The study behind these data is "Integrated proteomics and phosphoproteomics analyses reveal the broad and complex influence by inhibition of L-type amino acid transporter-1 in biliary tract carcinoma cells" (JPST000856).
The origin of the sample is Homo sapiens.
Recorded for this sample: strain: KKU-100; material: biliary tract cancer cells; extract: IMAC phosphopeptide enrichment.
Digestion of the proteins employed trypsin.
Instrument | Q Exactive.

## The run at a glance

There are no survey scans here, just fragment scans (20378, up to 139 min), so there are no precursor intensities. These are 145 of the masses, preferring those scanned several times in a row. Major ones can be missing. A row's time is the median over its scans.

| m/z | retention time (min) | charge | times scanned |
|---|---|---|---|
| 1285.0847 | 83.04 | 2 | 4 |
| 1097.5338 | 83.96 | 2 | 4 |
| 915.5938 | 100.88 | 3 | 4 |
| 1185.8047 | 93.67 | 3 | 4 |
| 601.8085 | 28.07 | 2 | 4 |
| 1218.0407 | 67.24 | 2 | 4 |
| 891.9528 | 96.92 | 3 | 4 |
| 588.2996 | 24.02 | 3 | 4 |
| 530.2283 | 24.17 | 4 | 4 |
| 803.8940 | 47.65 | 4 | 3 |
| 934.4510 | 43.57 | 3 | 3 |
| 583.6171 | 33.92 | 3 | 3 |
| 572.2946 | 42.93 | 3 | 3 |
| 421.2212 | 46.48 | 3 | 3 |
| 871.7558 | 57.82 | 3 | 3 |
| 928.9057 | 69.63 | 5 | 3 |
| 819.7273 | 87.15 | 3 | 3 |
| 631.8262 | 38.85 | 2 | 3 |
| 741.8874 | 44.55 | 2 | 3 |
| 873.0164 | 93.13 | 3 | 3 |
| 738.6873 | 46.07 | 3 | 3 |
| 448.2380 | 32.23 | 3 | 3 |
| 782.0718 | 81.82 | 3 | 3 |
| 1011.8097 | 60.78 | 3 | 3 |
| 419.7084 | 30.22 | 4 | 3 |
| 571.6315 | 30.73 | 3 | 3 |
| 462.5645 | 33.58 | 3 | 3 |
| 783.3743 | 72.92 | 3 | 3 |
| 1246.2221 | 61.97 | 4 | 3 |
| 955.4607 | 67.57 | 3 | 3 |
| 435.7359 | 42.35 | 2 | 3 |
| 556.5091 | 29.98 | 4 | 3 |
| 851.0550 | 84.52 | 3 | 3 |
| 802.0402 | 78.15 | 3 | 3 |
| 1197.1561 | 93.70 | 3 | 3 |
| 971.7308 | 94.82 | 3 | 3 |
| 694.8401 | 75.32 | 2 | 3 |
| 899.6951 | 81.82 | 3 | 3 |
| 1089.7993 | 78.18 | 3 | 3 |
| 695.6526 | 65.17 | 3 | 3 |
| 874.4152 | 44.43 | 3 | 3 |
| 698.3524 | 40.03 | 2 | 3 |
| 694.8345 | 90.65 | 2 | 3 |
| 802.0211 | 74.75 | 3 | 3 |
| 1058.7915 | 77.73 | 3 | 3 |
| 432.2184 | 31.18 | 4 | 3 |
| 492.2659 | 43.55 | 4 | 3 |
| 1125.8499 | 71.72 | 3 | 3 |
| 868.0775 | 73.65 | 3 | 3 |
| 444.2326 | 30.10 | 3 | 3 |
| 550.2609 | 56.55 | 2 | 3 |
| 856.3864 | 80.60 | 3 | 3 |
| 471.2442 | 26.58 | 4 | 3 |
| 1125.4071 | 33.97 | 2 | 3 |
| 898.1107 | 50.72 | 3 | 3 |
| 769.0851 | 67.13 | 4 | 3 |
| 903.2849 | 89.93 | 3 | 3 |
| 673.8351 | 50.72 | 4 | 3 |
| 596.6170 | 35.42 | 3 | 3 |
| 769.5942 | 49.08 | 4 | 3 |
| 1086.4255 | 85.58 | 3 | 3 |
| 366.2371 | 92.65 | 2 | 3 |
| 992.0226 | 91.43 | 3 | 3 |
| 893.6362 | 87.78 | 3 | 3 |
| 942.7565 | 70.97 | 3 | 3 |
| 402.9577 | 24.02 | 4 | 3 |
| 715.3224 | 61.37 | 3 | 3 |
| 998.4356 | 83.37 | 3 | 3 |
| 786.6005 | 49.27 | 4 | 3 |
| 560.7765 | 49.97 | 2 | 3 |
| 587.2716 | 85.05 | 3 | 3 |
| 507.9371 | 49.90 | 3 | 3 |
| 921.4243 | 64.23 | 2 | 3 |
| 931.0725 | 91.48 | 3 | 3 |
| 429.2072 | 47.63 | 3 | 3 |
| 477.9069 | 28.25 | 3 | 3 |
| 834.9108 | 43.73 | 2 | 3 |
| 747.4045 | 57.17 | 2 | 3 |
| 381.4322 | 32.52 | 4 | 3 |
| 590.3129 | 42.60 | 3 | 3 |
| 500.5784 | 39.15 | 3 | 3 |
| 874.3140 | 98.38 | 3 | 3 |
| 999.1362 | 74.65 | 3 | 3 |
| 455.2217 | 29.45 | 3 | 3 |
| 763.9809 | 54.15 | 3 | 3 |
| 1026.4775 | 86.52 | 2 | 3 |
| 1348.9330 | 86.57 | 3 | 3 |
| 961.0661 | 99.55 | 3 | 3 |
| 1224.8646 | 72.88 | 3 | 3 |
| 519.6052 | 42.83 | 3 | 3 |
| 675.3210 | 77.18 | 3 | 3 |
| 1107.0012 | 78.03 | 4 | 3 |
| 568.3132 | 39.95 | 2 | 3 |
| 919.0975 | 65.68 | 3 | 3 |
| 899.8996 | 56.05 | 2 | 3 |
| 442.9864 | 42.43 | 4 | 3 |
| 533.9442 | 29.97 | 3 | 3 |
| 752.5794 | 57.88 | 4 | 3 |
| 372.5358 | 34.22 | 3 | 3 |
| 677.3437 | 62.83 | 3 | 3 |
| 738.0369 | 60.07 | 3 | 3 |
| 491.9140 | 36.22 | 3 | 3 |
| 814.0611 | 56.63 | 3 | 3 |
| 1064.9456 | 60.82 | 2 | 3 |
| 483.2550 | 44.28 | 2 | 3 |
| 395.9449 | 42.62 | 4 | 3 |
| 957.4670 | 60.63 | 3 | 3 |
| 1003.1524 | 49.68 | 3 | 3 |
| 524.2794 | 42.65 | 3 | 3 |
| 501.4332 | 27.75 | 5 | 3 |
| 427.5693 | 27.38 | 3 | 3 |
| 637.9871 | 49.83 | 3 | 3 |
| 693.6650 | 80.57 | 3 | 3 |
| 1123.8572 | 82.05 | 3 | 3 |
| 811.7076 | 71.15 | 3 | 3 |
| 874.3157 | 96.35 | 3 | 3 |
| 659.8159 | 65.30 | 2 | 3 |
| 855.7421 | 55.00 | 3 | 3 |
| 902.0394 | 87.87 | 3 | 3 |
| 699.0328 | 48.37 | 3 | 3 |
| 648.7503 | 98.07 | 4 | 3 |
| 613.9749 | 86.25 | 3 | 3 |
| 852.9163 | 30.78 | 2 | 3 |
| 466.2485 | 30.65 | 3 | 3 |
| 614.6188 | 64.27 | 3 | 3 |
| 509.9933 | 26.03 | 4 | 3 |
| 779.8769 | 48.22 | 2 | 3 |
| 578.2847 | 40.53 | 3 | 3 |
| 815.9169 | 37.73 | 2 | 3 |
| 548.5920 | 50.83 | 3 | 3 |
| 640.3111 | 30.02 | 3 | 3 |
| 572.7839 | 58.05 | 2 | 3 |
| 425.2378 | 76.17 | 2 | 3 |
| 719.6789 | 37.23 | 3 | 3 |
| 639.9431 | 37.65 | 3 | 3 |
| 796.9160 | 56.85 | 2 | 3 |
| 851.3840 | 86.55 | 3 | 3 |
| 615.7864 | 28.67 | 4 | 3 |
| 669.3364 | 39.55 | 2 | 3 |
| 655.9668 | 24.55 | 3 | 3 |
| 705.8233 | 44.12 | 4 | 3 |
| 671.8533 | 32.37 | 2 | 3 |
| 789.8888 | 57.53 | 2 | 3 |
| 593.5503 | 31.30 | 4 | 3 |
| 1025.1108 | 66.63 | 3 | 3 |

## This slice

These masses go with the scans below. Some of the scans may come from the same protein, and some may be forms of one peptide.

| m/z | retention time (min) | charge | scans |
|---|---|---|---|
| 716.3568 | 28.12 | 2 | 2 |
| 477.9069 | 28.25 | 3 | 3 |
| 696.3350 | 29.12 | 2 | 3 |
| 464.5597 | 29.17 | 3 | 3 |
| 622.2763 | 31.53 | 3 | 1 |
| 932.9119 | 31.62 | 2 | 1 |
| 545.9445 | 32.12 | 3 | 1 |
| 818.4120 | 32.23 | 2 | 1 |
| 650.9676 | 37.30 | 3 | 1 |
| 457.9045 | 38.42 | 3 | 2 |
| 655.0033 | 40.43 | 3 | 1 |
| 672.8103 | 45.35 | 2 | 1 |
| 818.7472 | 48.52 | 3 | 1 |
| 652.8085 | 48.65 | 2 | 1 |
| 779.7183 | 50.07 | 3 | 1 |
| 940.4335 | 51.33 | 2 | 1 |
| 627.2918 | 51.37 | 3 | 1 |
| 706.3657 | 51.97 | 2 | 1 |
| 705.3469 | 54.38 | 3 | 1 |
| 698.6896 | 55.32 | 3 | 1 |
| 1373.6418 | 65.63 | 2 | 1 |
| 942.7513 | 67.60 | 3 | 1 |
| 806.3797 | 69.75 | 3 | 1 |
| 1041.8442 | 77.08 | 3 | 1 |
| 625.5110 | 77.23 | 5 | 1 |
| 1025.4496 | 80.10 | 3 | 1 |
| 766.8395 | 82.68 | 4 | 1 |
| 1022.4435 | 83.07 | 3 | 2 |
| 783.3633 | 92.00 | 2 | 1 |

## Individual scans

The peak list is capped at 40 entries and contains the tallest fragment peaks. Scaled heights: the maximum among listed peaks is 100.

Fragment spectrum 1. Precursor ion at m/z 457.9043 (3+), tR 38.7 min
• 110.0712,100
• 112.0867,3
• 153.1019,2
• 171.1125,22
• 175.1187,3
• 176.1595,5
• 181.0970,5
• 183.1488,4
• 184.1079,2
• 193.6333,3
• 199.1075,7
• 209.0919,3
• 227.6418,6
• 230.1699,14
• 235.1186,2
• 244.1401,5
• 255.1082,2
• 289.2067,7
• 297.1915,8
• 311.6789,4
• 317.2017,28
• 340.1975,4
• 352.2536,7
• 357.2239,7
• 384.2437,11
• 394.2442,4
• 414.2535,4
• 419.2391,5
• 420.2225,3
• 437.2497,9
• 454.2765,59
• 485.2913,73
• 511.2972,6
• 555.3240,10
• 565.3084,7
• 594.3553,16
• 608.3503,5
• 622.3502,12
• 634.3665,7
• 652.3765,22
Annotation: 175.1187 y1 +R; 317.2017 b1 +(+229.16)-S; 414.2535 b2 +P; 485.2913 b3 +A; 622.3502 b4 +H; 311.6789 b4 2+; 244.1401 y2-H3PO4; 357.2239 y3-H3PO4; 454.2765 y4-H3PO4; 227.6418 y4-H3PO4 2+; 555.3240 y5-H3PO4; 652.3765 y6-H3PO4; 289.2067 a1; 594.3553 a4; 171.1125 int PT-CO; 181.0970 int PT-H2O; 199.1075 int PT; 235.1186 int HP; 110.0712 imm H; 112.0867 imm R-NH3; 230.1699 intact tag
Putative IDs: {"(+229.16)-SPAHPTPLS(+79.97)R": "secure"}
Protein: Metal transporter CNNM4 (CNNM4, Q6P4Q7)

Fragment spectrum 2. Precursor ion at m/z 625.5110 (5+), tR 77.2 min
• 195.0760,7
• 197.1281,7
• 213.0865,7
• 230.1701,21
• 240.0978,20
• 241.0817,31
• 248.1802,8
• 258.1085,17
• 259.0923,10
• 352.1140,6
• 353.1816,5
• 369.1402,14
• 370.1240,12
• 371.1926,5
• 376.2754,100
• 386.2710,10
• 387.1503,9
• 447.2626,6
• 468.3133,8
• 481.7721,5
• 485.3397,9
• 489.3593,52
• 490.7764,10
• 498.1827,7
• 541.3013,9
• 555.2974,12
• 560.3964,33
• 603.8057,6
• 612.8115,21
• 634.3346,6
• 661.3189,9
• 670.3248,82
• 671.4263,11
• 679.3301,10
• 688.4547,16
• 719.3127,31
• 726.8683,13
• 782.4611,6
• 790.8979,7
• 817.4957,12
Annotation: 376.2754 y1 +K(+229.16); 489.3593 y2 +I; 560.3964 y3 +A; 688.4547 y4 +Q; 817.4957 y5 +E; 386.2710 b1 +(+229.16)-R; 485.3397 b2 +V; 719.3127 b11 2+; 671.4263 y4-NH3; 468.3133 b2-NH3; 447.2626 b7-H3PO4 2+; 490.7764 b8-H3PO4 2+; 555.2974 b9-H3PO4 2+; 612.8115 b10-H3PO4 2+; 670.3248 b11-H3PO4 2+; 726.8683 b12-H3PO4 2+; 790.8979 b13-H3PO4 2+; 197.1281 int VP; 240.0978 int QE-H2O; 241.0817 int EE-H2O; 258.1085 int QE; 259.0923 int EE; 353.1816 int LQE-H2O; 369.1402 int QEE-H2O; 371.1926 int LQE; 387.1503 int QEE; 230.1701 intact tag
Putative IDs: {"(+229.16)-RVPGQGS(+79.97)SEDDLQEEEQIEQAIK(+229.16)": "favoured", "(+229.16)-RVPGQGSS(+79.97)EDDLQEEEQIEQAIK(+229.16)": "outside chance"}
Protein: Secretogranin-2 (SCG2, P13521)

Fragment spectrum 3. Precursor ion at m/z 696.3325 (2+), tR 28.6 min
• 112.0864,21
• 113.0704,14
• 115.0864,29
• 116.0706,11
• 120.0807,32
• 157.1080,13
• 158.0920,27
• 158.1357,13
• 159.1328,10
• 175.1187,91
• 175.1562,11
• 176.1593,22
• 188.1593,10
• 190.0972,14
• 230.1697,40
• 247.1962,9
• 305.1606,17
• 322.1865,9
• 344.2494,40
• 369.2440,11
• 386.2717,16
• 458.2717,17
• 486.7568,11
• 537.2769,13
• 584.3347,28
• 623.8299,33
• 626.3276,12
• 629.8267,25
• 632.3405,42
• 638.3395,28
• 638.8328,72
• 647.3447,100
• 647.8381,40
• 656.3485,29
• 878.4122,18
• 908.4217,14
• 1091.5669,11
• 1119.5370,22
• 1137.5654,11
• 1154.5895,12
Annotation: 175.1187 y1 +R; 322.1865 y2 +F; 537.2769 y4 +SQ; 386.2717 b1 +(+229.16)-R; 157.1080 y1-H2O; 158.0920 y1-NH3; 305.1606 y2-NH3; 908.4217 y8-H3PO4; 584.3347 b3-NH3; 486.7568 b7-H3PO4 2+; 647.3447 precursor-H3PO4 2+; 112.0864 imm R-NH3; 120.0807 imm F; 230.1697 intact tag
Putative IDs: {"(+229.16)-RSQSS(+79.97)SQFR": "favoured", "(+229.16)-RSQS(+79.97)SSQFR": "outside chance"}
Protein: Serine/threonine-protein phosphatase 2A 56 kDa regulatory subunit epsilon isoform (PPP2R5E, Q16537)

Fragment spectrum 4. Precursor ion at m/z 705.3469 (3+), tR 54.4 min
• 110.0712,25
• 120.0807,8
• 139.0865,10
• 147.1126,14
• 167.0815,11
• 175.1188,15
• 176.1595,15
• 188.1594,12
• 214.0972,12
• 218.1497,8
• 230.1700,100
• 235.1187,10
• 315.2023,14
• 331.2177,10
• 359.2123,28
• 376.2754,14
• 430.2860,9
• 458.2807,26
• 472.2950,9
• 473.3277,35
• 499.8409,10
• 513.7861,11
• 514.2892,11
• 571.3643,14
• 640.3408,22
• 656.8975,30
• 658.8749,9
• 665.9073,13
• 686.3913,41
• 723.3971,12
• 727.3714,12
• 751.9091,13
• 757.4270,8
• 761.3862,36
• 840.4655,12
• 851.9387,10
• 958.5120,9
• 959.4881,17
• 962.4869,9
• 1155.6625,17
Annotation: 175.1188 y1 +R; 640.3408 y6; 727.3714 y7 +S; 472.2950 b2 +(+229.16)-LE; 761.3862 b5 +SSD; 110.0712 imm H; 230.1700 intact tag
Putative IDs: {"(+229.16)-LESSDLT(+79.97)PPHSPPPSSR via the M+1 peak": "uncertain", "(+229.16)-LESSDLTPPHS(+79.97)PPPSSR via the M+1 peak": "outside chance"}
Protein: Pleckstrin homology domain-containing family G member 2 (PLEKHG2, Q9H7P9), if the peptide is right

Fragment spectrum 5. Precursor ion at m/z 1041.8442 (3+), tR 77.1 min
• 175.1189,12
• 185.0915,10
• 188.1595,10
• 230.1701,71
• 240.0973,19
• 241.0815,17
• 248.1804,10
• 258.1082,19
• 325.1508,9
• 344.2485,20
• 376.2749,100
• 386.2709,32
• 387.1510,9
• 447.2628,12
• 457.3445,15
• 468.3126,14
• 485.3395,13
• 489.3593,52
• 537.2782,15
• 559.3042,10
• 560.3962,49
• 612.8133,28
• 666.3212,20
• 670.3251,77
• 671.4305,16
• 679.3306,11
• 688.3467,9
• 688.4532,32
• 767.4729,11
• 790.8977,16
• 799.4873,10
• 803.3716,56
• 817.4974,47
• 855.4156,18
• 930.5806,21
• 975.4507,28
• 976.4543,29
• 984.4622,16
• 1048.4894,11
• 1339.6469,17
Annotation: 376.2749 y1 +K(+229.16); 489.3593 y2 +I; 560.3962 y3 +A; 688.4532 y4 +Q; 817.4974 y5 +E; 930.5806 y6 +I; 386.2709 b1 +(+229.16)-R; 485.3395 b2 +V; 767.4729 b5 +PGQ; 671.4305 y4-NH3; 799.4873 y5-H2O; 468.3126 b2-NH3; 447.2628 b7-H3PO4 2+; 612.8133 b10-H3PO4 2+; 1339.6469 b11-H3PO4; 670.3251 b11-H3PO4 2+; 790.8977 b13-H3PO4 2+; 855.4156 b14-H3PO4 2+; 984.4622 b16-H3PO4 2+; 1048.4894 b17-H3PO4 2+; 457.3445 a2; 240.0973 int QE-H2O; 258.1082 int QE; 387.1510 int QEE; 230.1701 intact tag
Putative IDs: {"(+229.16)-RVPGQGS(+79.97)SEDDLQEEEQIEQAIK(+229.16)": "probable", "(+229.16)-RVPGQGSS(+79.97)EDDLQEEEQIEQAIK(+229.16)": "outside chance"}
Protein: Secretogranin-2 (SCG2, P13521)

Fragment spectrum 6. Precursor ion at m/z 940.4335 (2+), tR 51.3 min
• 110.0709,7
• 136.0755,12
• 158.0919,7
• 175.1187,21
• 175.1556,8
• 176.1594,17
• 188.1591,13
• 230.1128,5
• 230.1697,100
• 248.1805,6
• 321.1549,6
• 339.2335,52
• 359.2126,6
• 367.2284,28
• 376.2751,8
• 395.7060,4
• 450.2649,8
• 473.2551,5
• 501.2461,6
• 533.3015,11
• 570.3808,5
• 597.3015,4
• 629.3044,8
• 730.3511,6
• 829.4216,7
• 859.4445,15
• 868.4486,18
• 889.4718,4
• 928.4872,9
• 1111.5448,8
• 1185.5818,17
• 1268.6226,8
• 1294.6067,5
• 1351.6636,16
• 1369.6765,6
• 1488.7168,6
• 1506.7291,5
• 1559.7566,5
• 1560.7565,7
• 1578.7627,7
Annotation: 175.1187 y1 +R; 501.2461 y3 +YY; 629.3044 y4 +Q; 730.3511 y5 +T; 829.4216 y6 +V; 928.4872 y7 +V; 1185.5818 y9 +QE; 367.2284 b1 +(+229.16)-H; 158.0919 y1-NH3; 321.1549 y2-NH3; 1268.6226 y10-H3PO4; 450.2649 b2-CH4SO; 597.3015 b3-H3PO4; 339.2335 a1; 110.0709 imm H; 136.0755 imm Y; 230.1697 intact tag
Putative IDs: {"(+229.16)-HM(+15.99)T(+79.97)QEVVTQYYR": "secure"}
Protein: Serine/threonine-protein kinase NLK (NLK, Q9UBE8)

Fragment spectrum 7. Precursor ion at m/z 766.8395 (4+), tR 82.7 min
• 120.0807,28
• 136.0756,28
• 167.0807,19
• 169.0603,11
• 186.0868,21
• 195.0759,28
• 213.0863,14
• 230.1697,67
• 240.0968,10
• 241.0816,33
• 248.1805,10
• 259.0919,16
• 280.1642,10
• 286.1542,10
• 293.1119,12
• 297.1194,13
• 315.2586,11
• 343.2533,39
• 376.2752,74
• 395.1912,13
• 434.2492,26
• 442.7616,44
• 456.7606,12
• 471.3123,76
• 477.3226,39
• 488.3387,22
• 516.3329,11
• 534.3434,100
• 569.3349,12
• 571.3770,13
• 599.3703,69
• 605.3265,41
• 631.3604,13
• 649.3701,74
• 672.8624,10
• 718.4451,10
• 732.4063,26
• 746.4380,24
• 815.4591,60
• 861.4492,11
Annotation: 376.2752 y1 +K(+229.16); 477.3226 y2 +T; 534.3434 y3 +G; 343.2533 b1 +(+229.16)-L; 471.3123 b2 +Q; 599.3703 b3 +Q; 746.4380 b4 +F; 516.3329 y3-H2O; 631.3604 y4-NH3; 815.4591 b5-H3PO4; 315.2586 a1; 571.3770 a3; 718.4451 a4; 186.0868 int GQ; 241.0816 int EE-H2O; 259.0919 int EE; 293.1119 int YE; 120.0807 imm F; 136.0756 imm Y; 230.1697 intact tag
Putative IDs: {"(+229.16)-LQQFS(+79.97)PLS(+79.97)DYEGQEEEM(+15.99)NGTK(+229.16)": "favoured", "(+229.16)-LQQFS(+79.97)PLSDY(+79.97)EGQEEEM(+15.99)NGTK(+229.16)": "outside chance"}
Protein: Protein TASOR (TASOR, Q9UK61)

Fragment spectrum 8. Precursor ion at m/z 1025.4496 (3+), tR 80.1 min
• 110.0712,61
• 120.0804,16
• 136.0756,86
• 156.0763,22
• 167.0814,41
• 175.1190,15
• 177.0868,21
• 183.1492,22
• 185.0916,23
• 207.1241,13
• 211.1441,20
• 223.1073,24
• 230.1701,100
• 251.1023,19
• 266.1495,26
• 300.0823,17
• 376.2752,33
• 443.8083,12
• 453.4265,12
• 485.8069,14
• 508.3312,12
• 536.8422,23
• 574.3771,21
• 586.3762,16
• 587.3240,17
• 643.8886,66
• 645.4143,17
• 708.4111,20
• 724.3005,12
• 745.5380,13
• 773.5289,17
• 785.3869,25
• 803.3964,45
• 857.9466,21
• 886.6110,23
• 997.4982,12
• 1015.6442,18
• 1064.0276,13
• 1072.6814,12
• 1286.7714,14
Annotation: 177.0868 y2 +SA; 773.5289 b3 +(+229.16)-K(+229.16)SV; 886.6110 b4 +I; 443.8083 b4 2+; 508.3312 b5 2+ +E; 1072.6814 b6 +G; 536.8422 b6 2+; 586.3762 b7 2+ +V; 1286.7714 b8 +D; 643.8886 b8 2+; 708.4111 b9 2+ +E; 857.9466 b12-H3PO4 2+; 745.5380 a3; 136.0756 imm Y; 230.1701 intact tag
Putative IDs: {"(+229.16)-K(+229.16)SVIEGVDEDS(+79.97)DISDDEPS(+79.97)VYSA": "uncertain", "(+229.16)-K(+229.16)SVIEGVDEDS(+79.97)DIS(+79.97)DDEPSVYSA": "outside chance", "(+229.16)-K(+229.16)SVIEGVDEDSDIS(+79.97)DDEPS(+79.97)VYSA": "outside chance", "(+229.16)-K(+229.16)SVIEGVDEDS(+79.97)DISDDEPSVY(+79.97)SA": "outside chance"}
Protein: Lysosomal cobalamin transport escort protein LMBD1 (LMBRD1, Q9NUN5)

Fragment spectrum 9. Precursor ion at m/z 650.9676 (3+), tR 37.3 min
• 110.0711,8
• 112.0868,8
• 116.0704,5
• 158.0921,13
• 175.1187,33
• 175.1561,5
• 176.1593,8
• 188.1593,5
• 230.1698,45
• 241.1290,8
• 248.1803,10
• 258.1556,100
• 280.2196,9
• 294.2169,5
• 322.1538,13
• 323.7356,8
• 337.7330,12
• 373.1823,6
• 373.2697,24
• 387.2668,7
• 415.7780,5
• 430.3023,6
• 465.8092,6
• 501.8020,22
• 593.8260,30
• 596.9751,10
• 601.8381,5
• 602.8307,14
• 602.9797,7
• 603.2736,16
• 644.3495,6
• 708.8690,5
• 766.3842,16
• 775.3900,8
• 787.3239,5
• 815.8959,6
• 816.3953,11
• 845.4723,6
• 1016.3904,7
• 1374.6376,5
Annotation: 175.1187 y1 +R; 322.1538 y2 +M(+15.99); 294.2169 b1 2+ +(+229.16)-K(+229.16); 337.7330 b2 2+ +S; 387.2668 b3 2+ +V; 415.7780 b4 2+ +G; 501.8020 b6 2+ +GD; 158.0921 y1-NH3; 258.1556 y2-CH4SO; 373.1823 y3-CH4SO; 603.2736 y5-CH4SO; 593.8260 b8-H3PO4 2+; 644.3495 b9-H3PO4 2+; 708.8690 b10-H3PO4 2+; 766.3842 b11-H3PO4 2+; 112.0868 imm R-NH3; 230.1698 intact tag
Putative IDs: {"(+229.16)-K(+229.16)SVGGDS(+79.97)DTEDM(+15.99)R": "favoured", "(+229.16)-K(+229.16)SVGGDSDT(+79.97)EDM(+15.99)R": "outside chance"}
Protein: Protein TASOR (TASOR, Q9UK61)

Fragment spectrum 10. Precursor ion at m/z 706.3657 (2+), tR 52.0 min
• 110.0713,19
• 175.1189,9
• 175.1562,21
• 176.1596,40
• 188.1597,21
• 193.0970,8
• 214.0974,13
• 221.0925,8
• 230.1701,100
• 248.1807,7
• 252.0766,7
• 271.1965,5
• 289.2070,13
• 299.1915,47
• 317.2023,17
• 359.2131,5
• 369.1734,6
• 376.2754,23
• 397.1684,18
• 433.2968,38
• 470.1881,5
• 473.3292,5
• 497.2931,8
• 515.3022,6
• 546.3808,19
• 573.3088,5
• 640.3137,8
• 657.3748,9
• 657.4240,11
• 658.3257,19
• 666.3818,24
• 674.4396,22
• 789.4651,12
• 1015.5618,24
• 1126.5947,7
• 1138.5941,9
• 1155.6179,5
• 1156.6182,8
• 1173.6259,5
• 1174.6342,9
Annotation: 376.2754 y1 +K(+229.16); 433.2968 y2 +G; 546.3808 y3 +L; 674.4396 y4 +Q; 789.4651 y5 +D; 1015.5618 y7 +PE; 397.1684 b1 +(+229.16)-S(+79.97); 640.3137 b4-H3PO4; 369.1734 a1; 657.3748 precursor-H3PO4 2+; 470.1881 int PEDQ; 230.1701 intact tag
Putative IDs: {"(+229.16)-S(+79.97)PEDQLGK(+229.16)": "secure"}
Protein: Protein TASOR (TASOR, Q9UK61)

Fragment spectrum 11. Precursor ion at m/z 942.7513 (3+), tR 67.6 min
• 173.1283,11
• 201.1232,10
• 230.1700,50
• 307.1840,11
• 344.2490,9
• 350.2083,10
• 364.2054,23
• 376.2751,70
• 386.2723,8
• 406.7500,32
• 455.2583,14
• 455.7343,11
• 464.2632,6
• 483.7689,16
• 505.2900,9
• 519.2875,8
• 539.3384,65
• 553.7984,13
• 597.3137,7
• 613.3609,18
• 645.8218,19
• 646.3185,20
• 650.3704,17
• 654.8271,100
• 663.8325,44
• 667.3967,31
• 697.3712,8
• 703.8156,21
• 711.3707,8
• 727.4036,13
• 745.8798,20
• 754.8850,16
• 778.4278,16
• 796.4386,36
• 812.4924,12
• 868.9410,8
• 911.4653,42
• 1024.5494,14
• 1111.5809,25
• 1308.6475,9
Annotation: 376.2751 y1 +K(+229.16); 539.3384 y2 +Y; 667.3967 y3 +Q; 796.4386 y4 +E; 911.4653 y5 +D; 1024.5494 y6 +L; 1111.5809 y7 +S; 386.2723 b1 +(+229.16)-R; 650.3704 y3-NH3; 778.4278 y4-H2O; 613.3609 b4-H3PO4; 307.1840 b4-H3PO4 2+; 727.4036 b5-H3PO4; 364.2054 b5-H3PO4 2+; 464.2632 b7-H3PO4 2+; 173.1283 int IS-CO; 201.1232 int IS; 230.1700 intact tag
Putative IDs: {"(+229.16)-RTGS(+79.97)NISGAS(+79.97)S(+79.97)DISLDEQYK(+229.16)": "uncertain", "(+229.16)-RT(+79.97)GSNISGAS(+79.97)S(+79.97)DISLDEQYK(+229.16)": "outside chance"}
Protein: Oxysterol-binding protein 1 (OSBP, P22059), if the peptide is right

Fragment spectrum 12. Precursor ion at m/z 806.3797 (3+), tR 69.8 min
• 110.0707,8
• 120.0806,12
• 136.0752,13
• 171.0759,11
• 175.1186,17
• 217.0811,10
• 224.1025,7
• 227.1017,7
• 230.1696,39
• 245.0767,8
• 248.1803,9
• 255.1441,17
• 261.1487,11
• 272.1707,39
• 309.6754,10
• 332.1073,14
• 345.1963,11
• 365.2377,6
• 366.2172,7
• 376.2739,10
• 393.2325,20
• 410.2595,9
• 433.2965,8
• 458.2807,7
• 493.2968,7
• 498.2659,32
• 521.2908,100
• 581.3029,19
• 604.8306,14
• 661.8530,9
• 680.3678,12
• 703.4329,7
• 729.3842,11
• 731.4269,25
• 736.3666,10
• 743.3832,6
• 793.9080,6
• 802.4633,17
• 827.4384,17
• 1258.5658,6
Annotation: 175.1186 y1 +R; 272.1707 y2 +P; 498.2659 y4 +PE; 393.2325 b1 +(+229.16)-Y; 521.2908 b2 +Q; 731.4269 b4 +PL; 802.4633 b5 +A; 255.1441 y2-NH3; 581.3029 y5-H3PO4; 680.3678 y6-H3PO4; 827.4384 y7-H3PO4; 1258.5658 y11-H3PO4; 365.2377 a1; 493.2968 a2; 703.4329 a4; 227.1017 int PE; 120.0806 imm F; 136.0752 imm Y; 230.1696 intact tag
Putative IDs: {"(+229.16)-YQPLASTASDNDFVT(+79.97)PEPR": "secure"}
Protein: Condensin complex subunit 1 (NCAPD2, Q15021)

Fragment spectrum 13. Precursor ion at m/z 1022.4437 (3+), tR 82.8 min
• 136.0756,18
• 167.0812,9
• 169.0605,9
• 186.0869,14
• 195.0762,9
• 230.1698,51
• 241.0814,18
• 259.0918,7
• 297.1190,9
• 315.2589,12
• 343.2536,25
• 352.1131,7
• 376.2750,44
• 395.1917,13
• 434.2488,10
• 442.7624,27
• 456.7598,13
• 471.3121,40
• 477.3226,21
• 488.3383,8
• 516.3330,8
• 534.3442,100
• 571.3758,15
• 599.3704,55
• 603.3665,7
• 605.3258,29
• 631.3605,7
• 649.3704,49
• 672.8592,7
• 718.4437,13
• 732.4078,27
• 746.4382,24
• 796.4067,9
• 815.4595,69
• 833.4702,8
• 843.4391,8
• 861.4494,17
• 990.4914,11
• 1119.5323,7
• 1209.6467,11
Annotation: 376.2750 y1 +K(+229.16); 477.3226 y2 +T; 534.3442 y3 +G; 649.3704 y4 +N(+0.98); 796.4067 y5 +M(+15.99); 343.2536 b1 +(+229.16)-L; 471.3121 b2 +Q; 599.3704 b3 +Q; 746.4382 b4 +F; 833.4702 b5 +S; 516.3330 y3-H2O; 631.3605 y4-H2O; 732.4078 y5-CH4SO; 861.4494 y6-CH4SO; 990.4914 y7-CH4SO; 1119.5323 y8-CH4SO; 815.4595 b5-H2O; 315.2589 a1; 571.3758 a3; 718.4437 a4; 186.0869 int GQ; 241.0814 int EE-H2O; 259.0918 int EE; 136.0756 imm Y; 230.1698 intact tag
Putative IDs: {"(+229.16)-LQQFSPLS(+79.97)DY(+79.97)EGQEEEM(+15.99)N(+0.98)GTK(+229.16)": "probable"}
Protein: Protein TASOR (TASOR, Q9UK61)

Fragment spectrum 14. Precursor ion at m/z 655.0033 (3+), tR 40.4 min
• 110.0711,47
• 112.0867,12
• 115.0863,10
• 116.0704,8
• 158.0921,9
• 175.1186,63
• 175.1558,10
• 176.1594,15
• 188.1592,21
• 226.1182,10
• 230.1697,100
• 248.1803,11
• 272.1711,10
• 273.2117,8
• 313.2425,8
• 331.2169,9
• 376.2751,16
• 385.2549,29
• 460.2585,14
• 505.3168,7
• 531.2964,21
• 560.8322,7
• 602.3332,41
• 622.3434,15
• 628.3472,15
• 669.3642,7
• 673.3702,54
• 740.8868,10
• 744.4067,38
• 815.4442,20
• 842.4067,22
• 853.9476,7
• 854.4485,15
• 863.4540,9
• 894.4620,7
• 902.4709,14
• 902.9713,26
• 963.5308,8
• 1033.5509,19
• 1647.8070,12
Annotation: 175.1186 y1 +R; 385.2549 y3 +PL; 331.2169 b1 +(+229.16)-T; 460.2585 b2 +E; 531.2964 b3 +A; 602.3332 b4 +A; 673.3702 b5 +A; 744.4067 b6 +A; 815.4442 b7 +A; 158.0921 y1-NH3; 669.3642 y6-H3PO4; 740.8868 b13-H3PO4 2+; 622.3434 precursor-H3PO4 3+; 226.1182 int PQ; 112.0867 imm R-NH3; 230.1697 intact tag
Putative IDs: {"(+229.16)-TEAAAAAPQRSQS(+79.97)PLR": "favoured", "(+229.16)-TEAAAAAPQRS(+79.97)QSPLR": "outside chance"}
Protein: BAG family molecular chaperone regulator 3 (BAG3, O95817)

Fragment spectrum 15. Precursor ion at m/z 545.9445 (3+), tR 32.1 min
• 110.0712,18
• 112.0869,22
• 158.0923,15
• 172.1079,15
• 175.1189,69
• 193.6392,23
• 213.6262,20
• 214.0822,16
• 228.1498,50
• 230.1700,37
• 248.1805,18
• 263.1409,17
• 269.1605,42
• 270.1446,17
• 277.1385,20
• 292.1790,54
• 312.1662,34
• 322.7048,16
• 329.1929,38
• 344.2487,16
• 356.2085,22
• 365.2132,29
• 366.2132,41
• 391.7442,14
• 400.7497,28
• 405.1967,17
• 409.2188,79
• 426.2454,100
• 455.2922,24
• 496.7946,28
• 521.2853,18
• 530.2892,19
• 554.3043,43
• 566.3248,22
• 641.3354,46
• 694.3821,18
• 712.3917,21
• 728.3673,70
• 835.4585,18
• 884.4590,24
Annotation: 175.1189 y1 +R; 329.1929 y3 +PG; 426.2454 y4 +P; 213.6262 y4 2+; 554.3043 y6 +GA; 641.3354 y7 +S; 728.3673 y8 +S; 884.4590 y10 +GV; 193.6392 b1 2+ +(+229.16)-R; 277.1385 b2 2+ +S(+79.97); 405.1967 b5 2+ +QAG; 158.0923 y1-NH3; 312.1662 y3-NH3; 409.2188 y4-NH3; 455.2922 b2-H3PO4; 228.1498 b2-H3PO4 2+; 292.1790 b3-H3PO4 2+; 356.2085 b5-H3PO4 2+; 521.2853 b9-H3PO4 2+; 112.0869 imm R-NH3; 230.1700 intact tag
Putative IDs: {"(+229.16)-RS(+79.97)QAGVSSGAPPGR": "secure"}
Protein: Nuclear mitotic apparatus protein 1 (NUMA1, Q14980)

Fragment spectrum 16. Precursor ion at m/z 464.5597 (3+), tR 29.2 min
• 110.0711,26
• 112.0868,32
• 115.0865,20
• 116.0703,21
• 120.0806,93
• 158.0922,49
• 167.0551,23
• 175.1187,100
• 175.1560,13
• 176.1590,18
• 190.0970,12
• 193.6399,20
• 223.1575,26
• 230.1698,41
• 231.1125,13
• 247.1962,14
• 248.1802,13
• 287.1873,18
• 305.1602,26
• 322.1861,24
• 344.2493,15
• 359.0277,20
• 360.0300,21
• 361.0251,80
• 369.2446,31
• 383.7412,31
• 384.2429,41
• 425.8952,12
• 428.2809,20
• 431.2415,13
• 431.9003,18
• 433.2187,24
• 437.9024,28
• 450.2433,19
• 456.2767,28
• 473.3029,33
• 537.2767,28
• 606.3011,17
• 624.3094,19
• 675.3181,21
Annotation: 175.1187 y1 +R; 322.1861 y2 +F; 450.2433 y3 +Q; 537.2767 y4 +S; 624.3094 y5 +S; 193.6399 b1 2+ +(+229.16)-R; 473.3029 b2 +S; 158.0922 y1-NH3; 305.1602 y2-NH3; 433.2187 y3-NH3; 606.3011 y5-H2O; 456.2767 b2-NH3; 431.9003 precursor-H3PO4 3+; 112.0868 imm R-NH3; 120.0806 imm F; 230.1698 intact tag
Putative IDs: {"(+229.16)-RSQS(+79.97)SSQFR": "probable", "(+229.16)-RSQSS(+79.97)SQFR": "outside chance"}
Protein: Serine/threonine-protein phosphatase 2A 56 kDa regulatory subunit epsilon isoform (PPP2R5E, Q16537)

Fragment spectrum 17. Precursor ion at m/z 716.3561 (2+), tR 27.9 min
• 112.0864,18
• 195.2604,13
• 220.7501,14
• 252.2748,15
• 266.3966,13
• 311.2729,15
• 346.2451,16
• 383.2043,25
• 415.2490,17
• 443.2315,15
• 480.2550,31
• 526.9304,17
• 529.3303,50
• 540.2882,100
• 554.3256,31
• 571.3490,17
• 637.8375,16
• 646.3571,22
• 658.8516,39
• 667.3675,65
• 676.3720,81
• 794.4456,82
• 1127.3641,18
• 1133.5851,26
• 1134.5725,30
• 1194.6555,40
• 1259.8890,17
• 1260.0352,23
Annotation: 443.2315 y5; 540.2882 y6 +P; 415.2490 b3 +(+229.16)-GAG; 571.3490 b4 +R; 554.3256 b4-NH3; 794.4456 b7-H3PO4; 667.3675 precursor-H3PO4 2+; 112.0864 imm R-NH3
Putative IDs: {"(+229.16)-GAGRPGS(+79.97)PPGGGR": "probable"}
Protein: Cytochrome P450 27C1 (CYP27C1, Q4G0S4)

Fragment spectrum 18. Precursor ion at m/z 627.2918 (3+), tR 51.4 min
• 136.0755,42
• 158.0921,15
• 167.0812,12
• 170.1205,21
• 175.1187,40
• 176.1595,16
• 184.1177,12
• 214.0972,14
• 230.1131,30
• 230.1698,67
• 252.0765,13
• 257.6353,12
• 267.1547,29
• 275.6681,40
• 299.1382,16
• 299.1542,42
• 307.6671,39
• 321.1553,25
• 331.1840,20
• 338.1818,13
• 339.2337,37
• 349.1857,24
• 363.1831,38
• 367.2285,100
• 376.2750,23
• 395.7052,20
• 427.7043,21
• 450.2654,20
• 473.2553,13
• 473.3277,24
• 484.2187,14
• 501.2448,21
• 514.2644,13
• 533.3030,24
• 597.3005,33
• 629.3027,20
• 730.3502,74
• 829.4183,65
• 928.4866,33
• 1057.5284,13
Same neutral mass as scan 6, at another charge and at about the same time. Recurring here: scan 6's b1, y1, y3, y4, y5, y6 and y7.
Annotation: 175.1187 y1 +R; 338.1818 y2 +Y; 501.2448 y3 +Y; 629.3027 y4 +Q; 730.3502 y5 +T; 829.4183 y6 +V; 928.4866 y7 +V; 1057.5284 y8 +E; 367.2285 b1 +(+229.16)-H; 184.1177 b1 2+; 514.2644 b2 +M(+15.99); 257.6353 b2 2+; 158.0921 y1-NH3; 321.1553 y2-NH3; 484.2187 y3-NH3; 450.2654 b2-CH4SO; 597.3005 b3-H3PO4; 299.1542 b3-H3PO4 2+; 363.1831 b4-H3PO4 2+; 427.7043 b5-H3PO4 2+; 339.2337 a1; 230.1131 int TQ; 136.0755 imm Y; 230.1698 intact tag
Putative IDs: {"(+229.16)-HM(+15.99)T(+79.97)QEVVTQYYR": "secure"}
Protein: Serine/threonine-protein kinase NLK (NLK, Q9UBE8)

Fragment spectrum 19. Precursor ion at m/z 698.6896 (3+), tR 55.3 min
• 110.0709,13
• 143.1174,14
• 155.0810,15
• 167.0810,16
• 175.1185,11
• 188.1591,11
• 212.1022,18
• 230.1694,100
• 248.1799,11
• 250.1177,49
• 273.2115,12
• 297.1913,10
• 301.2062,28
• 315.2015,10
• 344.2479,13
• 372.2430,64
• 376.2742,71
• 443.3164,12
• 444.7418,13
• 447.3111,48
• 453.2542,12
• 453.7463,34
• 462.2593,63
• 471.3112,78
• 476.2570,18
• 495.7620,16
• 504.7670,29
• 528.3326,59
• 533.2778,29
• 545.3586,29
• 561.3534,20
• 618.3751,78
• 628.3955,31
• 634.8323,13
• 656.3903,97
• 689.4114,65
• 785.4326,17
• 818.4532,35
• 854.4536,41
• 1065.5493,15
Annotation: 376.2742 y1 +K(+229.16); 447.3111 y2 +A; 561.3534 y3 +N; 618.3751 y4 +G; 689.4114 y5 +A; 818.4532 y6 +E; 301.2062 b1 +(+229.16)-A; 372.2430 b2 +A; 471.3112 b3 +V; 528.3326 b4 +G; 656.3903 b5 +Q; 785.4326 b6 +E; 854.4536 b7-H3PO4; 1065.5493 b10-H3PO4; 273.2115 a1; 344.2479 a2; 443.3164 a3; 628.3955 a5; 155.0810 int PG; 212.1022 int PGG; 230.1694 intact tag
Putative IDs: {"(+229.16)-AAVGQES(+79.97)PGGLEAGNAK(+229.16)": "secure"}
Protein: Sister chromatid cohesion protein PDS5 homolog A (PDS5A, Q29RF7)

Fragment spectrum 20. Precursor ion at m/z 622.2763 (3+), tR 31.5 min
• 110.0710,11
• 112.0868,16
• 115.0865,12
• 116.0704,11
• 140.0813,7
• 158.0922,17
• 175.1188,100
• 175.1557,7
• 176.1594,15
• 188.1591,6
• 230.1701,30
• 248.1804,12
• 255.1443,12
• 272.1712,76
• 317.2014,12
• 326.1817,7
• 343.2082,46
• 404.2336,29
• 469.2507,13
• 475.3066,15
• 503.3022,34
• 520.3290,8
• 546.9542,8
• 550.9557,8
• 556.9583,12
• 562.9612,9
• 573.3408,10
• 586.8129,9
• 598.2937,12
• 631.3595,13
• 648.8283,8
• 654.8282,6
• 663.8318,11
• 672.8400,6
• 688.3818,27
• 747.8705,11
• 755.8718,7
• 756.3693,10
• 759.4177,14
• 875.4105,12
Annotation: 175.1188 y1 +R; 343.2082 y3 +PA; 317.2014 b1 +(+229.16)-S; 404.2336 b2 +S; 503.3022 b3 +V; 631.3595 b4 +Q; 688.3818 b5 +G; 759.4177 b6 +A; 158.0922 y1-NH3; 326.1817 y3-NH3; 469.2507 y5-H3PO4; 598.2937 y6-H3PO4; 475.3066 a3; 112.0868 imm R-NH3; 230.1701 intact tag
Putative IDs: {"(+229.16)-SSVQGASS(+79.97)REGS(+79.97)PAR": "uncertain", "(+229.16)-SSVQGAS(+79.97)SREGS(+79.97)PAR": "uncertain"}
Protein: BAG family molecular chaperone regulator 3 (BAG3, O95817)

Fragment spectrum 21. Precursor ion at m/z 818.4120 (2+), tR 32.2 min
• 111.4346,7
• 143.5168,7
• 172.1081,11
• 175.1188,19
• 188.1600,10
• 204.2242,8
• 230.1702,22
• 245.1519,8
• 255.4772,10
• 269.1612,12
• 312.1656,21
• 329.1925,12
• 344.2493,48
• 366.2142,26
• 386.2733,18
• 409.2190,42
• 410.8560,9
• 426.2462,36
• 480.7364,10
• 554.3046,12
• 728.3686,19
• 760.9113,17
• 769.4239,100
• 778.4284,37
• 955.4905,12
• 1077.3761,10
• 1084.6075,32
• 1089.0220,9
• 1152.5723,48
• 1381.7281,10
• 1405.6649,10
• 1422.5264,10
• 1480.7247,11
Same neutral mass as scan 15, at another charge and at about the same time. Shared peaks include scan 15's y1, y3, y4, y6 and y8.
Annotation: 175.1188 y1 +R; 329.1925 y3 +PG; 426.2462 y4 +P; 554.3046 y6 +GA; 728.3686 y8 +SS; 955.4905 y11 +AGV; 386.2733 b1 +(+229.16)-R; 312.1656 y3-NH3; 409.2190 y4-NH3; 1152.5723 y13-H3PO4; 769.4239 precursor-H3PO4 2+; 230.1702 intact tag
Putative IDs: {"(+229.16)-RS(+79.97)QAGVSSGAPPGR": "secure"}
Protein: Nuclear mitotic apparatus protein 1 (NUMA1, Q14980)

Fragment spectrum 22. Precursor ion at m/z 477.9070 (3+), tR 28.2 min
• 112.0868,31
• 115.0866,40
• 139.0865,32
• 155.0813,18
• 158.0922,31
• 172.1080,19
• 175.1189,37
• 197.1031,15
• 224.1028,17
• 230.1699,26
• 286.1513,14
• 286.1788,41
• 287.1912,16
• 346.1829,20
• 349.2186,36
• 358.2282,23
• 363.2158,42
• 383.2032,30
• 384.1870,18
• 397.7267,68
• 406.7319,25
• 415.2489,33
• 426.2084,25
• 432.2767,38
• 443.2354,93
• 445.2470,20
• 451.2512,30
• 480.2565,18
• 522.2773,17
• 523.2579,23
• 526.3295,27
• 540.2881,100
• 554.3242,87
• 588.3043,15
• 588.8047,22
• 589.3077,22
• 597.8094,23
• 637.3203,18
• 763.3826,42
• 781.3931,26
The same neutral mass as scan 17, in a different charge state and at about the same time. Shared peaks include scan 17's b3, y5 and y6.
Annotation: 175.1189 y1 +R; 346.1829 y4 +GGG; 443.2354 y5 +P; 540.2881 y6 +P; 287.1912 b1 +(+229.16)-G; 358.2282 b2 +A; 415.2489 b3 +G; 286.1788 b4 2+ +R; 363.2158 b6 2+ +PG; 158.0922 y1-NH3; 426.2084 y5-NH3; 523.2579 y6-NH3; 763.3826 y9-H3PO4; 554.3242 b4-NH3; 397.7267 b7-H3PO4 2+; 445.2470 precursor-H3PO4 3+; 155.0813 int PG; 112.0868 imm R-NH3; 230.1699 intact tag
Putative IDs: {"(+229.16)-GAGRPGS(+79.97)PPGGGR": "secure"}
Protein: Cytochrome P450 27C1 (CYP27C1, Q4G0S4)

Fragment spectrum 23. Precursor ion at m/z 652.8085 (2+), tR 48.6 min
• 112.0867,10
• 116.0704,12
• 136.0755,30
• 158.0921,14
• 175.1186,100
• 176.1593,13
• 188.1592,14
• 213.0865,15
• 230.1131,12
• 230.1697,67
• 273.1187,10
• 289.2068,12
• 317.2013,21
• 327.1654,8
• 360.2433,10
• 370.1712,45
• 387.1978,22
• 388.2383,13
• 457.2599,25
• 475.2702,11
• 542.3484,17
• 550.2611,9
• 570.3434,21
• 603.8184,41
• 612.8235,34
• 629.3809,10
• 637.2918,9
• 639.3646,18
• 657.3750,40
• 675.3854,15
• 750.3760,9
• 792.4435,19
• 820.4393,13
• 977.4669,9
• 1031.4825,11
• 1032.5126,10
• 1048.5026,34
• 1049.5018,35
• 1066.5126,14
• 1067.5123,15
Annotation: 175.1186 y1 +R; 387.1978 y3 +PD; 550.2611 y4 +Y; 637.2918 y5 +S; 750.3760 y6 +L; 317.2013 b1 +(+229.16)-S; 388.2383 b2 +A; 158.0921 y1-NH3; 273.1187 y2-NH3; 370.1712 y3-NH3; 457.2599 b3-H3PO4; 570.3434 b4-H3PO4; 657.3750 b5-H3PO4; 820.4393 b6-H3PO4; 1032.5126 b8-H3PO4; 289.2068 a1; 360.2433 a2; 603.8184 precursor-H3PO4 2+; 213.0865 int PD; 112.0867 imm R-NH3; 136.0755 imm Y; 230.1697 intact tag
Putative IDs: {"(+229.16)-SAS(+79.97)LSYPDR": "secure"}
Protein: Metal transporter CNNM4 (CNNM4, Q6P4Q7)

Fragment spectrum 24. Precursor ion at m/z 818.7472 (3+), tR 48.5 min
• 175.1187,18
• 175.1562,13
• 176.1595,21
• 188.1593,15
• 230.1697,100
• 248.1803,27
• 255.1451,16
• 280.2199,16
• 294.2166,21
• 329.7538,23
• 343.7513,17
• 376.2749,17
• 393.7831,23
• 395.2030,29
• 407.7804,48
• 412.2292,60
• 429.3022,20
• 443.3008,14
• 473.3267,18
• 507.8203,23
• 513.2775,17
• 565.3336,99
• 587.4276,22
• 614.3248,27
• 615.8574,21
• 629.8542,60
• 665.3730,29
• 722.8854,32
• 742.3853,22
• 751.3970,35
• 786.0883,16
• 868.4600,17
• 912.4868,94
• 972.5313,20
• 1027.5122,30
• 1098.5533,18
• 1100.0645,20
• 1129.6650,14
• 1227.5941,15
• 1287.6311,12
Annotation: 175.1187 y1 +R; 587.4276 b1 +(+229.16)-K(+229.16); 294.2166 b1 2+; 343.7513 b2 2+ +V; 407.7804 b3 2+ +Q; 443.3008 b4 2+ +A; 507.8203 b5 2+ +E; 1129.6650 b6 +D; 565.3336 b6 2+; 629.8542 b7 2+ +E; 665.3730 b8 2+ +A; 722.8854 b9 2+ +N(+0.98); 751.3970 b10 2+ +G; 412.2292 y4-H3PO4; 513.2775 y5-H3PO4; 614.3248 y6-H3PO4; 742.3853 y7-H3PO4; 912.4868 y9-H3PO4; 1027.5122 y10-H3PO4; 1098.5533 y11-H3PO4; 1227.5941 y12-H3PO4; 786.0883 precursor-H3PO4 3+; 230.1697 intact tag
Putative IDs: {"(+229.16)-K(+229.16)VQAEDEAN(+0.98)GLQTTPAS(+79.97)R": "probable"}
Protein: CAP-Gly domain-containing linker protein 1 (CLIP1, P30622)

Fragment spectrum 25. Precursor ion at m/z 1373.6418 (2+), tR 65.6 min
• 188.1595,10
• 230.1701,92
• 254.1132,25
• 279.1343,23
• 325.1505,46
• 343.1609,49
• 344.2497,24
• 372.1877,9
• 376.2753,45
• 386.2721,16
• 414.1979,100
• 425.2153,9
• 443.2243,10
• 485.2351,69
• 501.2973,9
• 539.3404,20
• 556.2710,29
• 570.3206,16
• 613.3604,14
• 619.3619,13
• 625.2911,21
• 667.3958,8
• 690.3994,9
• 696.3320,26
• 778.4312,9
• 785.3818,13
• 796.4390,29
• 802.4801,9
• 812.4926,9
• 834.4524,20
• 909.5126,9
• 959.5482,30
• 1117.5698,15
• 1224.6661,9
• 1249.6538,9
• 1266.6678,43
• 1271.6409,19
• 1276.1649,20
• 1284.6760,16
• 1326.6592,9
Annotation: 376.2753 y1 +K(+229.16); 539.3404 y2 +Y; 667.3958 y3 +Q; 796.4390 y4 +E; 1224.6661 y8; 386.2721 b1 +(+229.16)-R; 778.4312 y4-H2O; 613.3604 b4-H3PO4; 230.1701 intact tag
Putative IDs: {"(+229.16)-RTGS(+79.97)NISGASS(+79.97)DISLDEQYK(+229.16)": "outside chance", "(+229.16)-RTGS(+79.97)NISGAS(+79.97)SDISLDEQYK(+229.16)": "outside chance", "(+229.16)-RTGSNIS(+79.97)GASS(+79.97)DISLDEQYK(+229.16)": "outside chance", "(+229.16)-RTGS(+79.97)NIS(+79.97)GASSDISLDEQYK(+229.16)": "outside chance"}
Protein: Oxysterol-binding protein 1 (OSBP, P22059), if the peptide is right

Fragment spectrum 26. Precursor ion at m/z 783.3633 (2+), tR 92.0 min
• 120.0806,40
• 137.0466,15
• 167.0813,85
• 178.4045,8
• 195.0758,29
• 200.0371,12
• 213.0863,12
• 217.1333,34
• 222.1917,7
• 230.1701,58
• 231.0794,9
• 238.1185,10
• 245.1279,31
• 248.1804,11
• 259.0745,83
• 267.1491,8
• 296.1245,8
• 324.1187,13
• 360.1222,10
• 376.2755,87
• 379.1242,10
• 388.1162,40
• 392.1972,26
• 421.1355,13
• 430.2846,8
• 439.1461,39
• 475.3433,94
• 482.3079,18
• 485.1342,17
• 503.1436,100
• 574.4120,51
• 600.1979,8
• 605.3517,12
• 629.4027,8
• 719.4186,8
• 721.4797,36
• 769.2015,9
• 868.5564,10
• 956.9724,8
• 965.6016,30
Annotation: 376.2755 y1 +K(+229.16); 475.3433 y2 +V; 574.4120 y3 +V; 721.4797 y4 +F; 868.5564 y5 +F; 965.6016 y6 +P; 259.0745 b2-H3PO4; 388.1162 b3-H3PO4; 503.1436 b4-H3PO4; 600.1979 b5-H3PO4; 213.0863 int DP; 217.1333 int PF-CO; 245.1279 int PF; 392.1972 int PFF; 120.0806 imm F; 230.1701 intact tag
Putative IDs: {"(+42.01)-S(+79.97)M(+15.99)EDPFFVVK(+229.16)": "secure"}
Protein: Syntaxin-6 (STX6, O43752)

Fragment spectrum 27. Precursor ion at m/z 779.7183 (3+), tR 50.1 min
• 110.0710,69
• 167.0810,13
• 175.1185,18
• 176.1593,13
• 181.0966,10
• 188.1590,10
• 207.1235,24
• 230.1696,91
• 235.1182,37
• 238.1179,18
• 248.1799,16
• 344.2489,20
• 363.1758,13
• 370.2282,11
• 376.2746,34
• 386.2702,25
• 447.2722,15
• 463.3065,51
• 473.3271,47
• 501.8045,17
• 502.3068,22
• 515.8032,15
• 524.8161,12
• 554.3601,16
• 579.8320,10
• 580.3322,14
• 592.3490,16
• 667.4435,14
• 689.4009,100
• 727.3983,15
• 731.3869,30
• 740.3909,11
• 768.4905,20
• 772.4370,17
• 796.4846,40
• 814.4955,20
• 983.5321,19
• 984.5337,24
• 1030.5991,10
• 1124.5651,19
Annotation: 376.2746 y1 +K(+229.16); 463.3065 y2 +S; 592.3490 y3 +E; 689.4009 y4 +P; 386.2702 b1 +(+229.16)-R; 772.4370 y5-H3PO4; 983.5321 y8-H3PO4; 554.3601 b3-H3PO4; 667.4435 b4-H3PO4; 796.4846 b5-H3PO4; 447.2722 b6-H3PO4 2+; 1030.5991 b7-H3PO4; 515.8032 b7-H3PO4 2+; 579.8320 b8-H3PO4 2+; 207.1235 int PH-CO; 235.1182 int PH; 363.1758 int PHQ; 110.0710 imm H; 230.1696 intact tag; 580.3322 b8-H3PO4 2+ iso1
Putative IDs: {"(+229.16)-RVS(+79.97)LEPHQGPGT(+79.97)PESK(+229.16)": "secure"}
Protein: Nuclear mitotic apparatus protein 1 (NUMA1, Q14980)

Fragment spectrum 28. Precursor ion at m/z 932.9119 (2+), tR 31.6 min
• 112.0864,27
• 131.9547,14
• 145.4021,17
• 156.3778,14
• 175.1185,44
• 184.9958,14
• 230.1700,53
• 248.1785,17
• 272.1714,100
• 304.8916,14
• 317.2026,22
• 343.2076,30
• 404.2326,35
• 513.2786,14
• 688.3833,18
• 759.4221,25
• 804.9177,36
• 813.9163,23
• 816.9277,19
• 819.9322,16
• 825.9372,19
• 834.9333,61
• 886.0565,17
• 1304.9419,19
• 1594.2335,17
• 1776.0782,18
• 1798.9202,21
Annotation: 175.1185 y1 +R; 343.2076 y3 +PA; 317.2026 b1 +(+229.16)-S; 404.2326 b2 +S; 688.3833 b5 +VQG; 759.4221 b6 +A; 112.0864 imm R-NH3; 230.1700 intact tag
Putative IDs: {"(+229.16)-SSVQGAS(+79.97)SREGS(+79.97)PAR": "uncertain", "(+229.16)-SSVQGASS(+79.97)REGS(+79.97)PAR": "outside chance", "(+229.16)-SSVQGAS(+79.97)S(+79.97)REGSPAR": "outside chance"}
Protein: BAG family molecular chaperone regulator 3 (BAG3, O95817)

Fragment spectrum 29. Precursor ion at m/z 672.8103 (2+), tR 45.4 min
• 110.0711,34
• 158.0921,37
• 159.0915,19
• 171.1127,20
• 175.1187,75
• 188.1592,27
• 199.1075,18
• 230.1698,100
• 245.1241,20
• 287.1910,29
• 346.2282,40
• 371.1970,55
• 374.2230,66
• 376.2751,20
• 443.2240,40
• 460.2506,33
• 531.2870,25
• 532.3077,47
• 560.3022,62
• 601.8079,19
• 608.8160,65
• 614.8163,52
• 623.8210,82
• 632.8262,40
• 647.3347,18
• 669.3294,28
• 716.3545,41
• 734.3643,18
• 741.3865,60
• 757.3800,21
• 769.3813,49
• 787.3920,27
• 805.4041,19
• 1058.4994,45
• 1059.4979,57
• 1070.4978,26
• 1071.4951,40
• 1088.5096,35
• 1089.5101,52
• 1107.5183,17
Annotation: 175.1187 y1 +R; 460.2506 y4 +PTS; 531.2870 y5 +A; 287.1910 b1 +(+229.16)-G; 374.2230 b2 +S; 560.3022 b3 +W; 647.3347 b4 +S; 158.0921 y1-NH3; 245.1241 y2-NH3; 443.2240 y4-NH3; 716.3545 b5-H3PO4; 787.3920 b6-H3PO4; 346.2282 a2; 532.3077 a3; 623.8210 precursor-H3PO4 2+; 171.1127 int PT-CO; 199.1075 int PT; 159.0915 imm W; 230.1698 intact tag
Putative IDs: {"(+229.16)-GSWSS(+79.97)APTSR": "probable"}
Protein: Pleckstrin homology domain-containing family G member 2 (PLEKHG2, Q9H7P9)

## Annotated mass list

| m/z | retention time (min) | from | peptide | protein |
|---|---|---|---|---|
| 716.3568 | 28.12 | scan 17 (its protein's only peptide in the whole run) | (+229.16)-GAGRPGS(+79.97)PPGGGR | CYP27C1 (rests on one peptide) |
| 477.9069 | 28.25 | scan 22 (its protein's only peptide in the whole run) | (+229.16)-GAGRPGS(+79.97)PPGGGR | CYP27C1 (rests on one peptide) |
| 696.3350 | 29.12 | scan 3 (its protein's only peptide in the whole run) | (+229.16)-RSQSS(+79.97)SQFR (site uncertain) | PPP2R5E (rests on one peptide) |
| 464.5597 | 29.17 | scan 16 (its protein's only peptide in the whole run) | (+229.16)-RSQS(+79.97)SSQFR (site uncertain) | PPP2R5E (rests on one peptide) |
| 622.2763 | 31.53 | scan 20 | (+229.16)-SSVQGASS(+79.97)REGS(+79.97)PAR (site uncertain) | BAG3 |
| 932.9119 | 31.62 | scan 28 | (+229.16)-SSVQGAS(+79.97)SREGS(+79.97)PAR (site uncertain) | BAG3 |
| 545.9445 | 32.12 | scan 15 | (+229.16)-RS(+79.97)QAGVSSGAPPGR | NUMA1 |
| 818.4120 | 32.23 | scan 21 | (+229.16)-RS(+79.97)QAGVSSGAPPGR | NUMA1 |
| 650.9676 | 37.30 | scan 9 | (+229.16)-K(+229.16)SVGGDS(+79.97)DTEDM(+15.99)R (site uncertain) | TASOR |
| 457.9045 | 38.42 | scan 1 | (+229.16)-SPAHPTPLS(+79.97)R | CNNM4 |
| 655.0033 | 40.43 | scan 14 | (+229.16)-TEAAAAAPQRSQS(+79.97)PLR (site uncertain) | BAG3 |
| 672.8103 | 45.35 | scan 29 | (+229.16)-GSWSS(+79.97)APTSR | PLEKHG2 |
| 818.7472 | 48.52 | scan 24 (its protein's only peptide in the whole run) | (+229.16)-K(+229.16)VQAEDEAN(+0.98)GLQTTPAS(+79.97)R | CLIP1 (rests on one peptide) |
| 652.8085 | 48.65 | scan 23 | (+229.16)-SAS(+79.97)LSYPDR | CNNM4 |
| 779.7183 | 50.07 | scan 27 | (+229.16)-RVS(+79.97)LEPHQGPGT(+79.97)PESK(+229.16) | NUMA1 |
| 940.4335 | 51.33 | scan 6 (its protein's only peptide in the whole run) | (+229.16)-HM(+15.99)T(+79.97)QEVVTQYYR | NLK (rests on one peptide) |
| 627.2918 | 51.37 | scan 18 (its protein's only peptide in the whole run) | (+229.16)-HM(+15.99)T(+79.97)QEVVTQYYR | NLK (rests on one peptide) |
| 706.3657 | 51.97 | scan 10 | (+229.16)-S(+79.97)PEDQLGK(+229.16) | TASOR |
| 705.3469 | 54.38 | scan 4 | (+229.16)-LESSDLT(+79.97)PPHSPPPSSR via the M+1 peak (uncertain) | PLEKHG2, if the peptide is right |
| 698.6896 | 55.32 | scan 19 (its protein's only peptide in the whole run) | (+229.16)-AAVGQES(+79.97)PGGLEAGNAK(+229.16) | PDS5A (rests on one peptide) |
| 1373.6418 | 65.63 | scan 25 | (+229.16)-RTGS(+79.97)NISGASS(+79.97)DISLDEQYK(+229.16) (only a guess) | OSBP, if the peptide is right |
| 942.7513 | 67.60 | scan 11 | (+229.16)-RTGS(+79.97)NISGAS(+79.97)S(+79.97)DISLDEQYK(+229.16) (uncertain) | OSBP, if the peptide is right |
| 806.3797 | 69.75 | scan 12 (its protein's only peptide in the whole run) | (+229.16)-YQPLASTASDNDFVT(+79.97)PEPR | NCAPD2 (rests on one peptide) |
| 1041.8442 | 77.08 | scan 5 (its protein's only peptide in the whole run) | (+229.16)-RVPGQGS(+79.97)SEDDLQEEEQIEQAIK(+229.16) (site uncertain) | SCG2 (rests on one peptide) |
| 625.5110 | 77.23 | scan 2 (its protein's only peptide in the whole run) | (+229.16)-RVPGQGS(+79.97)SEDDLQEEEQIEQAIK(+229.16) (site uncertain) | SCG2 (rests on one peptide) |
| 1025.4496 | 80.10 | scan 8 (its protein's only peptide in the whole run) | (+229.16)-K(+229.16)SVIEGVDEDS(+79.97)DISDDEPS(+79.97)VYSA (site uncertain) | LMBRD1 (rests on one peptide) |
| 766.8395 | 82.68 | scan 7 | (+229.16)-LQQFS(+79.97)PLS(+79.97)DYEGQEEEM(+15.99)NGTK(+229.16) (site uncertain) | TASOR |
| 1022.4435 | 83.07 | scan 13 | (+229.16)-LQQFSPLS(+79.97)DY(+79.97)EGQEEEM(+15.99)N(+0.98)GTK(+229.16) | TASOR |
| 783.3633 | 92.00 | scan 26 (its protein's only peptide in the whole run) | (+42.01)-S(+79.97)M(+15.99)EDPFFVVK(+229.16) | STX6 (rests on one peptide) |

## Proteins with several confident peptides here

- Scans 1 and 23: 2 peptides of Metal transporter CNNM4 (CNNM4, Q6P4Q7). These scans cover residues 652-670 of its 775 residues.
- Scans 7, 9, 10 and 13: 3 peptides of Protein TASOR (TASOR, Q9UK61). These scans cover residues 629-649, 693-705 and 927-934 of its 1670 residues.
- Scans 14, 20 and 28: 2 peptides of BAG family molecular chaperone regulator 3 (BAG3, O95817). These scans cover residues 124-139 and 268-282 of its 575 residues.
- Scans 15, 21 and 27: 2 peptides of Nuclear mitotic apparatus protein 1 (NUMA1, Q14980). These scans cover residues 1886-1899 and 1989-2004 of its 2115 residues.